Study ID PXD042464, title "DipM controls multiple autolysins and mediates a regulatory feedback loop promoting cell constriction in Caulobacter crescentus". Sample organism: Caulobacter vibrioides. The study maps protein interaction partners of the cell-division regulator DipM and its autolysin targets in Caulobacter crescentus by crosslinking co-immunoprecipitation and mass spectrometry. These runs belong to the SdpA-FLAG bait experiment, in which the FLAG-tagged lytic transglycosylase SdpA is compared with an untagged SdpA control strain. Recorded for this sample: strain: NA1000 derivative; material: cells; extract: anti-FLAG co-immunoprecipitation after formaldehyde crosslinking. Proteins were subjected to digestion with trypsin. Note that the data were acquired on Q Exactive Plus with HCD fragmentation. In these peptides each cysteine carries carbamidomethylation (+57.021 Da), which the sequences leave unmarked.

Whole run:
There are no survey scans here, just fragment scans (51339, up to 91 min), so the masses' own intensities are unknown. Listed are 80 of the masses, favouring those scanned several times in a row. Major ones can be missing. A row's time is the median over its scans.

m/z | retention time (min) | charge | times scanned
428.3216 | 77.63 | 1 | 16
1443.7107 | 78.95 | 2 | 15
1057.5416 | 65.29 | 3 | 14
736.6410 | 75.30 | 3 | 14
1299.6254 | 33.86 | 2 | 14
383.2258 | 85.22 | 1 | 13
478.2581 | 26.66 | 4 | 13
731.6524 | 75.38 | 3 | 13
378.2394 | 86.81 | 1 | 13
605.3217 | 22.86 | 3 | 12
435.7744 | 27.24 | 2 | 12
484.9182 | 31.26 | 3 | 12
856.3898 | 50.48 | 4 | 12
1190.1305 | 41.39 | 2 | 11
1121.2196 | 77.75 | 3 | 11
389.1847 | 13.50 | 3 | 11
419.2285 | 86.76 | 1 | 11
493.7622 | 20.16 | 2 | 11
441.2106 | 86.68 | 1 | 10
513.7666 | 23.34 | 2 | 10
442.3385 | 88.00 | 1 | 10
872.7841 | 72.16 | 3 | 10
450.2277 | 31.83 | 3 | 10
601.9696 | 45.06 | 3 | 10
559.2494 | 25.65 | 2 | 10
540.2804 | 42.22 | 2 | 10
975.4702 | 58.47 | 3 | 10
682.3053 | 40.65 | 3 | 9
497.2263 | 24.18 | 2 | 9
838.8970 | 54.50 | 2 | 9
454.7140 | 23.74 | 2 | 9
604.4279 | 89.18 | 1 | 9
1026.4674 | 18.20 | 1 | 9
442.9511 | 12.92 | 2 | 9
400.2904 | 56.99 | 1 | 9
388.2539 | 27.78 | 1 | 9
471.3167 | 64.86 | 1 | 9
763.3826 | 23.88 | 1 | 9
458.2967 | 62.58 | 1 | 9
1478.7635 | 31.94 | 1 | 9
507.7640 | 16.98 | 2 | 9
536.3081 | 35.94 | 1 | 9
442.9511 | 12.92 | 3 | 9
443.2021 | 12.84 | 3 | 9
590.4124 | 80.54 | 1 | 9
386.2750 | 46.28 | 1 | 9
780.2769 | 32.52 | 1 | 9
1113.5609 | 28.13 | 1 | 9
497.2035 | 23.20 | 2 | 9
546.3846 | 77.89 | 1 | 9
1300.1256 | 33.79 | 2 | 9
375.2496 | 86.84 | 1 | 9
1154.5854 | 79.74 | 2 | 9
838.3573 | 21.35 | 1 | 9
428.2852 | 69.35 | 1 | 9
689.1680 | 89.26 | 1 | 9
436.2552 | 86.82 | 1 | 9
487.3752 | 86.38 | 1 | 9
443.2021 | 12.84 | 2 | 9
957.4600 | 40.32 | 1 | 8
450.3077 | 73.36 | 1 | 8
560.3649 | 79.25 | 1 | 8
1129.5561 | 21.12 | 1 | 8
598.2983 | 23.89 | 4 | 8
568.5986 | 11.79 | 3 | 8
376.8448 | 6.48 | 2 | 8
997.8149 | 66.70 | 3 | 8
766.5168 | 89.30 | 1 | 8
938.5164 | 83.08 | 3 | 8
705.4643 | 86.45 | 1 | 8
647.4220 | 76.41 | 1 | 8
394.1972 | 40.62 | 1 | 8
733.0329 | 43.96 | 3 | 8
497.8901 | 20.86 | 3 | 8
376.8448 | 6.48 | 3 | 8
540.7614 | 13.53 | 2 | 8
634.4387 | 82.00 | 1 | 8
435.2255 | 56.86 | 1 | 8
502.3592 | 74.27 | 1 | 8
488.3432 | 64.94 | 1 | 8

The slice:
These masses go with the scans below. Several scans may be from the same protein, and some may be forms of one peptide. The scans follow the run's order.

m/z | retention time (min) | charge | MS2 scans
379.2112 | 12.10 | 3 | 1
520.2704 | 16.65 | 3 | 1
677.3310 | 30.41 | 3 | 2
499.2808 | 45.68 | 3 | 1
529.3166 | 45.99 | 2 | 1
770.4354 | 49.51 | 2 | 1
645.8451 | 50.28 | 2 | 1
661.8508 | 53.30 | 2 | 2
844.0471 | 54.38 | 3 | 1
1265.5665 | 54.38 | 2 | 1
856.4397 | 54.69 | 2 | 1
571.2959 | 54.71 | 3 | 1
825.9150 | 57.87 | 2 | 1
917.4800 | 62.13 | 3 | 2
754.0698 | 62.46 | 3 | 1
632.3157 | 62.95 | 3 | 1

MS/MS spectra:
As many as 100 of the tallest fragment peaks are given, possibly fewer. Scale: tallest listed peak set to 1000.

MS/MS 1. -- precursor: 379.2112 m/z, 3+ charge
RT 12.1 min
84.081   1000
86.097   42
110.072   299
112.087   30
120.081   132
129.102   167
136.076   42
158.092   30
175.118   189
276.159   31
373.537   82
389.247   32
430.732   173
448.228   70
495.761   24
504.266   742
What it could be:
* KFGREELTR [99%]
Identified fragments:
| m/z | ion |
|---|---|
| 175.118 | y1 |
| 389.247 | y3 |
| 504.266 | y8^2 |
| 430.732 | b7^2 |
| 158.092 | y1-17 |
| 495.761 | y8-17^2 |
| 373.537 | prec-17^3 |
| 84.081 | immonium K-17 |
| 86.097 | immonium L/I |
| 112.087 | immonium R-17 |
| 120.081 | immonium F |

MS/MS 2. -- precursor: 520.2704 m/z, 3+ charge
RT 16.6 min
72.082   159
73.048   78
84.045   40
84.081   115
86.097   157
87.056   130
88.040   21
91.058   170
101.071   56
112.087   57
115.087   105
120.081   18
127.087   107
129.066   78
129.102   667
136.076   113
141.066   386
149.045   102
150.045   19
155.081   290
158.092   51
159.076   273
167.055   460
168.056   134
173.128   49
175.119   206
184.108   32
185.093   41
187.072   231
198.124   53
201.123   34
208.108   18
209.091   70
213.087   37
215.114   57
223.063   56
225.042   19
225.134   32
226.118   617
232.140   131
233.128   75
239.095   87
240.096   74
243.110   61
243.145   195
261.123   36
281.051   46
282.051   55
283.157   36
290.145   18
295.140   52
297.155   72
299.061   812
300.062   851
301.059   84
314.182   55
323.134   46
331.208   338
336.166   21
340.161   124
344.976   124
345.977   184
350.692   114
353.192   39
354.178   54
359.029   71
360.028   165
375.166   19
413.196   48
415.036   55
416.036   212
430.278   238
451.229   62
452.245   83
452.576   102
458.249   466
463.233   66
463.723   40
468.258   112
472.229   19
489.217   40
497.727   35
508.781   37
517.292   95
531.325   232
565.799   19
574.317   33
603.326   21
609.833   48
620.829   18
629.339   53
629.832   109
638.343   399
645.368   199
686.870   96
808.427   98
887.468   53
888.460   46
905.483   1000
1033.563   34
What it could be:
* ADPGANKPYNTVVGR [99%]
Identified fragments:
| m/z | ion |
|---|---|
| 175.119 | y1 |
| 232.140 | y2 |
| 331.208 | y3 |
| 430.278 | y4 |
| 531.325 | y5 |
| 645.368 | y6 |
| 808.427 | y7 |
| 905.483 | y8 |
| 517.292 | y9^2 |
| 574.317 | y10^2 |
| 609.833 | y11^2 |
| 638.343 | y12^2 |
| 686.870 | y13^2 |
| 458.249 | y13^3 |
| 187.072 | b2 |
| 158.092 | y1-17 |
| 215.114 | y2-17 |
| 314.182 | y3-17 |
| 887.468 | y8-18 |
| 888.460 | y8-17 |
| 508.781 | y9-17^2 |
| 565.799 | y10-17^2 |
| 629.339 | y12-18^2 |
| 629.832 | y12-17^2 |
| 323.134 | b4-18 |
| 159.076 | a2 |
| 226.118 | internal-PGA |
| 243.110 | internal-GAN |
| 340.161 | internal-PGAN |
| 375.166 | internal-PYN |
| 468.258 | internal-PGANK |
| 72.082 | immonium V |
| 84.081 | immonium K-17 |
| 87.056 | immonium N |
| 88.040 | immonium D |
| 112.087 | immonium R-17 |
| 136.076 | immonium Y |

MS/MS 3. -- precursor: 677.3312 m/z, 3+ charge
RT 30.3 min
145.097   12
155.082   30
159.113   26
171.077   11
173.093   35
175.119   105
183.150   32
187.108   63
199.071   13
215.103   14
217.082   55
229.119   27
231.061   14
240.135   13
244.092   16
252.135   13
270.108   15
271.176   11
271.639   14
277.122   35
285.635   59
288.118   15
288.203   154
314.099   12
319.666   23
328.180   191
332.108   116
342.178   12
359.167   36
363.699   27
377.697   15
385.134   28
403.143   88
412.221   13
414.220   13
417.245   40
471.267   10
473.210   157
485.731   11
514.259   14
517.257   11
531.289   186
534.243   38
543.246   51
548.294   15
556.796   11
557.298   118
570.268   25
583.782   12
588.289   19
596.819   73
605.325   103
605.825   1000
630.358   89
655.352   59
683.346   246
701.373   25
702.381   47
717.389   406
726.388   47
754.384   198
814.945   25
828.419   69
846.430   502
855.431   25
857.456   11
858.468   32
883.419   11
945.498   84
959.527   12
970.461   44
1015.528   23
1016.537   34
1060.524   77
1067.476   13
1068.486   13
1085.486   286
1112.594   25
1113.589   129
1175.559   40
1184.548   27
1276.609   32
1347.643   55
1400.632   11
What it could be:
* SDRNPIATDDVESVNEIR [99%]
Identified fragments:
| m/z | ion |
|---|---|
| 175.119 | y1 |
| 288.203 | y2 |
| 417.245 | y3 |
| 531.289 | y4 |
| 630.358 | y5 |
| 717.389 | y6 |
| 846.430 | y7 |
| 945.498 | y8 |
| 1060.524 | y9 |
| 1175.559 | y10 |
| 1276.609 | y11 |
| 1347.643 | y12 |
| 359.167 | b3 |
| 473.210 | b4 |
| 570.268 | b5 |
| 285.635 | b5^2 |
| 683.346 | b6 |
| 342.178 | b6^2 |
| 754.384 | b7 |
| 377.697 | b7^2 |
| 855.431 | b8 |
| 970.461 | b9 |
| 485.731 | b9^2 |
| 1085.486 | b10 |
| 543.246 | b10^2 |
| 1184.548 | b11 |
| 1400.632 | b13 |
| 271.176 | y2-17 |
| 514.259 | y4-17 |
| 828.419 | y7-18 |
| 277.122 | b5-17^2 |
| 1067.476 | b10-18 |
| 534.243 | b10-18^2 |
| 583.782 | b11-18^2 |
| 655.352 | a6 |
| 726.388 | a7 |
| 145.097 | internal-AT-28 |
| 155.082 | internal-AT-18 |
| 159.113 | internal-SV-28 |
| 173.093 | internal-AT |
| 187.108 | internal-SV |
| 199.071 | internal-TD-18 |
| 215.103 | internal-DV |
| 217.082 | internal-TD |
| 229.119 | internal-VE |
| 231.061 | internal-DD |
| 244.092 | internal-NE |
| 270.108 | internal-ATD-18 |
| 288.118 | internal-ATD |
| 314.099 | internal-TDD-18 |
| 332.108 | internal-TDD |
| 403.143 | internal-ATDD |
| 1068.486 | b10-18+i |
Likely interfering peptide: AAPPGTGVIAGGPMR/2 at m/z 676.36, with b3 240.135, y5 517.257, y6 588.289, y7 701.373, y12 1112.594

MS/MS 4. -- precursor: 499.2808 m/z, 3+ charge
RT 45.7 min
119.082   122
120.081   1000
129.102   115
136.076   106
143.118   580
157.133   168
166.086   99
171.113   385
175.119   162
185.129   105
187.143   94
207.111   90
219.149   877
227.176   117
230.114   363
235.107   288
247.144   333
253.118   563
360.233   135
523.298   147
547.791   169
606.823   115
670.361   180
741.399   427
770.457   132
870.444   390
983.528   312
What it could be:
* VALTQLEAFYGKR [99%]
Identified fragments:
| m/z | ion |
|---|---|
| 175.119 | y1 |
| 360.233 | y3 |
| 523.298 | y4 |
| 670.361 | y5 |
| 741.399 | y6 |
| 870.444 | y7 |
| 983.528 | y8 |
| 606.823 | y10^2 |
| 171.113 | b2 |
| 547.791 | y9-17^2 |
| 143.118 | a2 |
| 157.133 | internal-AL-28 |
| 185.129 | internal-AL |
| 230.114 | internal-TQ |
| 120.081 | immonium F |
| 136.076 | immonium Y |

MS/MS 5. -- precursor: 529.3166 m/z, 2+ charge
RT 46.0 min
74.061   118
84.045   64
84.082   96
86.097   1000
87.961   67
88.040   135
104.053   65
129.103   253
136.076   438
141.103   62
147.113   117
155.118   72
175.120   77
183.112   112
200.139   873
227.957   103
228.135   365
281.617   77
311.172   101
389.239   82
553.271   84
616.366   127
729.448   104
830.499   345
What it could be:
* NLTLGGLIEK [99%]
Identified fragments:
| m/z | ion |
|---|---|
| 147.113 | y1 |
| 389.239 | y3 |
| 616.366 | y6 |
| 729.448 | y7 |
| 830.499 | y8 |
| 228.135 | b2 |
| 129.103 | y1-18 |
| 311.172 | b3-18 |
| 200.139 | a2 |
| 74.061 | immonium T |
| 84.045 | immonium E-18 |
| 84.082 | immonium K-17 |
| 86.097 | immonium L/I |

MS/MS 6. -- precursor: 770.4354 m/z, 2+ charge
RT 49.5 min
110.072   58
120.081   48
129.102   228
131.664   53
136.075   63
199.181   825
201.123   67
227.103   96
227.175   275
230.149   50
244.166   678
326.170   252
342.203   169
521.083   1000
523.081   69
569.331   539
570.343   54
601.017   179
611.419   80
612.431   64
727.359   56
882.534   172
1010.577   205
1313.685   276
What it could be:
* IIDSTGALSLPEVPK [90%]
Identified fragments:
| m/z | ion |
|---|---|
| 244.166 | y2 |
| 569.331 | y5 |
| 882.534 | y8 |
| 1010.577 | y10 |
| 1313.685 | y13 |
| 227.175 | b2 |
| 342.203 | b3 |
| 129.102 | y1-18 |
| 199.181 | a2 |
| 201.123 | internal-LS |
| 227.103 | internal-PE |
| 326.170 | internal-PEV |

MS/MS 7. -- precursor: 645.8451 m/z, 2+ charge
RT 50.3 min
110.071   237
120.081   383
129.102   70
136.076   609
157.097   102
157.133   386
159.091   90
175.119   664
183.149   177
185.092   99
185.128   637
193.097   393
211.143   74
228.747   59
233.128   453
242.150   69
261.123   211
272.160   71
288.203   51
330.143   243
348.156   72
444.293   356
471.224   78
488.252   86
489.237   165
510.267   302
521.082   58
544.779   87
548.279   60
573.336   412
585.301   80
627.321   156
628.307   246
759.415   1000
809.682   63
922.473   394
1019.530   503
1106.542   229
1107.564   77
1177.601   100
What it could be:
* LASPYWEGVLR [99%]
Identified fragments:
| m/z | ion |
|---|---|
| 175.119 | y1 |
| 288.203 | y2 |
| 444.293 | y4 |
| 573.336 | y5 |
| 759.415 | y6 |
| 922.473 | y7 |
| 1019.530 | y8 |
| 510.267 | y8^2 |
| 1177.601 | y10 |
| 185.128 | b2 |
| 272.160 | b3 |
| 544.779 | y9-18^2 |
| 157.133 | a2 |
| 129.102 | internal-GV-28 |
| 157.097 | internal-GV |
| 185.092 | internal-SP |
| 233.128 | internal-PY-28 |
| 261.123 | internal-PY |
| 330.143 | internal-SPY-18 |
| 348.156 | internal-SPY |
| 136.076 | immonium Y |
| 159.091 | immonium W |

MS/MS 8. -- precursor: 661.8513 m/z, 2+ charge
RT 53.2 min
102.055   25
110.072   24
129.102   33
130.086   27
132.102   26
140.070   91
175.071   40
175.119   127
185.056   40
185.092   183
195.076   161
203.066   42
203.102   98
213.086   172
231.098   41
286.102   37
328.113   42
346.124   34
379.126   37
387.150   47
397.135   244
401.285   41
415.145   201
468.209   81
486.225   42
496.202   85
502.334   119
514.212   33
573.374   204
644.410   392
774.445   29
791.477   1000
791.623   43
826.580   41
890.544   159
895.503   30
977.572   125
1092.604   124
What it could be:
* ETDSVFAATLLR [99%]
Identified fragments:
| m/z | ion |
|---|---|
| 175.119 | y1 |
| 401.285 | y3 |
| 502.334 | y4 |
| 573.374 | y5 |
| 644.410 | y6 |
| 791.477 | y7 |
| 890.544 | y8 |
| 977.572 | y9 |
| 1092.604 | y10 |
| 231.098 | b2 |
| 346.124 | b3 |
| 774.445 | y7-17 |
| 213.086 | b2-18 |
| 328.113 | b3-18 |
| 415.145 | b4-18 |
| 514.212 | b5-18 |
| 102.055 | a1 |
| 203.102 | a2 |
| 175.071 | internal-DS-28 |
| 185.056 | internal-DS-18 |
| 203.066 | internal-DS |

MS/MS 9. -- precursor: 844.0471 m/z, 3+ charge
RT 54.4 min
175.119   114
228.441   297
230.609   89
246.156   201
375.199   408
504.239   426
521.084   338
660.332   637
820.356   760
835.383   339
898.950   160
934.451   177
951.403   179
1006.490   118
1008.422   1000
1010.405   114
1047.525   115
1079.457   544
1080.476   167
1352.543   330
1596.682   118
What it could be:
* VAYTDDGLVIMGSEAGMCGVEEAR [99%]
Identified fragments:
| m/z | ion |
|---|---|
| 175.119 | y1 |
| 246.156 | y2 |
| 375.199 | y3 |
| 504.239 | y4 |
| 660.332 | y6 |
| 820.356 | y7 |
| 951.403 | y8 |
| 1008.422 | y9 |
| 1079.457 | y10 |
| 1352.543 | y13 |
| 1596.682 | y15 |
| 835.383 | b8 |
| 934.451 | b9 |
| 1047.525 | b10 |

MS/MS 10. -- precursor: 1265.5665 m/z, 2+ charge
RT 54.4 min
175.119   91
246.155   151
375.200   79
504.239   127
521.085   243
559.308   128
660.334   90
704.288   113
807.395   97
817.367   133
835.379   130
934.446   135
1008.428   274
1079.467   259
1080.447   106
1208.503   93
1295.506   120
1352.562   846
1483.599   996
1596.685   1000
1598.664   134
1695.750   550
Same neutral mass as scan 9, in a different charge state and at about the same time. Recurring here: scan 9's y2, y3, y4, y6, y9, y10, y13 and y15.
What it could be:
* VAYTDDGLVIMGSEAGMCGVEEAR [99%]
Identified fragments:
| m/z | ion |
|---|---|
| 175.119 | y1 |
| 246.155 | y2 |
| 375.200 | y3 |
| 504.239 | y4 |
| 660.334 | y6 |
| 1008.428 | y9 |
| 1079.467 | y10 |
| 1208.503 | y11 |
| 1352.562 | y13 |
| 1483.599 | y14 |
| 1596.685 | y15 |
| 1695.750 | y16 |
| 835.379 | b8 |
| 934.446 | b9 |
| 704.288 | b7-18 |
| 817.367 | b8-18 |
| 807.395 | a8 |

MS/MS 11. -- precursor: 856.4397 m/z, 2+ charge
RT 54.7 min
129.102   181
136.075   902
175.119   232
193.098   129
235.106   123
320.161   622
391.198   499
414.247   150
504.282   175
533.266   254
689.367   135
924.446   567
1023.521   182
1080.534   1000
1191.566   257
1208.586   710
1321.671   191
What it could be:
* GVYALQGVLYDATGER [99%]
Identified fragments:
| m/z | ion |
|---|---|
| 175.119 | y1 |
| 533.266 | y5 |
| 924.446 | y8 |
| 1023.521 | y9 |
| 1080.534 | y10 |
| 1208.586 | y11 |
| 1321.671 | y12 |
| 320.161 | b3 |
| 391.198 | b4 |
| 504.282 | b5 |
| 689.367 | b7 |
| 1191.566 | y11-17 |
| 129.102 | a2 |
| 235.106 | internal-YA |
| 136.075 | immonium Y |

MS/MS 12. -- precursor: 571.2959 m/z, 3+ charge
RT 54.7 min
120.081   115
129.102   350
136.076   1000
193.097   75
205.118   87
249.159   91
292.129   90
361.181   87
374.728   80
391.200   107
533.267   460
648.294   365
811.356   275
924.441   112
The same neutral mass as scan 11, at another charge and at about the same time. Recurring here: that scan's b4, y5 and y8.
What it could be:
* GVYALQGVLYDATGER [90%]
Identified fragments:
| m/z | ion |
|---|---|
| 361.181 | y3 |
| 533.267 | y5 |
| 648.294 | y6 |
| 811.356 | y7 |
| 924.441 | y8 |
| 391.200 | b4 |
| 129.102 | a2 |
| 136.076 | immonium Y |

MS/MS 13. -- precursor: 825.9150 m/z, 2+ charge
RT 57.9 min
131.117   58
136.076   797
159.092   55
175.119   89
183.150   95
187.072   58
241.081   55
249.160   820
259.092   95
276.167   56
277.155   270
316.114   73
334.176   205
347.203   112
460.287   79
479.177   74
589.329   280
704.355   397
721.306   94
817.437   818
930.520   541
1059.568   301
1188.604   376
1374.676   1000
What it could be:
* LYGEEEIIDELATR [99%]
Identified fragments:
| m/z | ion |
|---|---|
| 175.119 | y1 |
| 276.167 | y2 |
| 347.203 | y3 |
| 460.287 | y4 |
| 589.329 | y5 |
| 704.355 | y6 |
| 817.437 | y7 |
| 930.520 | y8 |
| 1059.568 | y9 |
| 1188.604 | y10 |
| 1374.676 | y12 |
| 277.155 | b2 |
| 334.176 | b3 |
| 721.306 | b6 |
| 249.160 | a2 |
| 187.072 | internal-GE |
| 241.081 | internal-EE-18 |
| 259.092 | internal-EE |
| 316.114 | internal-GEE |
| 479.177 | internal-YGEE |
| 136.076 | immonium Y |

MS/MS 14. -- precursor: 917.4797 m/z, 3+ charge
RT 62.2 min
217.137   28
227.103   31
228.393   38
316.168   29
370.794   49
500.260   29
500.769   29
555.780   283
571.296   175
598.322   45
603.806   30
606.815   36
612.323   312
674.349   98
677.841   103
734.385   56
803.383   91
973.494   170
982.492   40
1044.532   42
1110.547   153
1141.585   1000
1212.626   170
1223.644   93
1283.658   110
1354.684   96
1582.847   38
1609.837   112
What it could be:
* ANATRPEIEQIMLAAPAGLEGEALER [90%]
Identified fragments:
| m/z | ion |
|---|---|
| 674.349 | y6 |
| 803.383 | y7 |
| 973.494 | y9 |
| 1044.532 | y10 |
| 1141.585 | y11 |
| 571.296 | y11^2 |
| 1212.626 | y12 |
| 606.815 | y12^2 |
| 1283.658 | y13 |
| 982.492 | b9 |
| 1110.547 | b10 |
| 555.780 | b10^2 |
| 1223.644 | b11 |
| 612.323 | b11^2 |
| 1354.684 | b12 |
| 677.841 | b12^2 |
| 734.385 | b13^2 |
| 1609.837 | b15 |
| 603.806 | b11-17^2 |
| 227.103 | internal-PE |
| 316.168 | internal-MLA |

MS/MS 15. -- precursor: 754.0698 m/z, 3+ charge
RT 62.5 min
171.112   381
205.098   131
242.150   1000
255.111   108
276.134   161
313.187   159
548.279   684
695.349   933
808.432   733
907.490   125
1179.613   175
What it could be:
* GLAAPETNTLIGNTVLFGATSGR [90%]
Identified fragments:
| m/z | ion |
|---|---|
| 548.279 | y6 |
| 695.349 | y7 |
| 808.432 | y8 |
| 1179.613 | y12 |
| 171.112 | b2 |
| 242.150 | b3 |
| 313.187 | b4 |
| 205.098 | internal-FG |
| 276.134 | internal-FGA |

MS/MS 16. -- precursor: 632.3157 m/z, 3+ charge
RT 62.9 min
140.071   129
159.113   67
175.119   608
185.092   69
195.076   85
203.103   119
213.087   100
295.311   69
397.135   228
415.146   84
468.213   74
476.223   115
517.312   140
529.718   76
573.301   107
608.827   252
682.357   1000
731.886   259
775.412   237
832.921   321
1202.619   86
What it could be:
* ETDSVFAATLLRDWDR [99%]
Identified fragments:
| m/z | ion |
|---|---|
| 175.119 | y1 |
| 476.223 | y3 |
| 573.301 | y9^2 |
| 608.827 | y10^2 |
| 682.357 | y11^2 |
| 731.886 | y12^2 |
| 775.412 | y13^2 |
| 832.921 | y14^2 |
| 213.087 | b2-18 |
| 415.146 | b4-18 |
| 203.103 | a2 |

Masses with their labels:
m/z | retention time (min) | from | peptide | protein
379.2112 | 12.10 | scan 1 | KFGREELTR | gltB
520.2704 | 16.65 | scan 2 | ADPGANKPYNTVVGR | gltB
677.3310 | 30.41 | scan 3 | SDRNPIATDDVESVNEIR | gltB
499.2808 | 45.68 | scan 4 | VALTQLEAFYGKR | Chitooligosaccharide deacetylase (A0A0H3C7H9)
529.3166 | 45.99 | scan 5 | NLTLGGLIEK | Chitooligosaccharide deacetylase (A0A0H3C7H9)
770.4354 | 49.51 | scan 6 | IIDSTGALSLPEVPK | Dihydrolipoyl dehydrogenase (A0A0H3C3C8)
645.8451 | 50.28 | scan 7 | LASPYWEGVLR | gltB
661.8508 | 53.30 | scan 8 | ETDSVFAATLLR | gltB
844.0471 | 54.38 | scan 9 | VAYTDDGLVIMGSEAGMCGVEEAR | gltB
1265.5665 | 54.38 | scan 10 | VAYTDDGLVIMGSEAGMCGVEEAR | gltB
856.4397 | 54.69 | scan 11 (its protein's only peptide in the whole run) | GVYALQGVLYDATGER | murD (rests on one peptide)
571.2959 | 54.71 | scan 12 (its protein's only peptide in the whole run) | GVYALQGVLYDATGER | murD (rests on one peptide)
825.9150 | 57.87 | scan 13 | LYGEEEIIDELATR | gltB
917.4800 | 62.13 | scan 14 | ANATRPEIEQIMLAAPAGLEGEALER | gltB
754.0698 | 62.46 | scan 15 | GLAAPETNTLIGNTVLFGATSGR | gltB
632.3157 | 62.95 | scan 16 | ETDSVFAATLLRDWDR | gltB

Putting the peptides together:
- Scans 1, 2, 3, 7, 8, 9, 10, 13, 14, 15 and 16: 10 peptides of Glutamate synthase [NADPH] large chain (gltB, A0A0H3CDU5). These scans cover residues 150-175, 382-405, 427-440, 465-473, 862-879, 1219-1233, 1341-1363, 1443-1453 and 1462-1477 of its 1508 residues.
- Scans 4 and 5: 2 peptides of Chitooligosaccharide deacetylase (CCNA_01180, A0A0H3C7H9). These scans cover residues 167-179 and 481-490 of its 725 residues.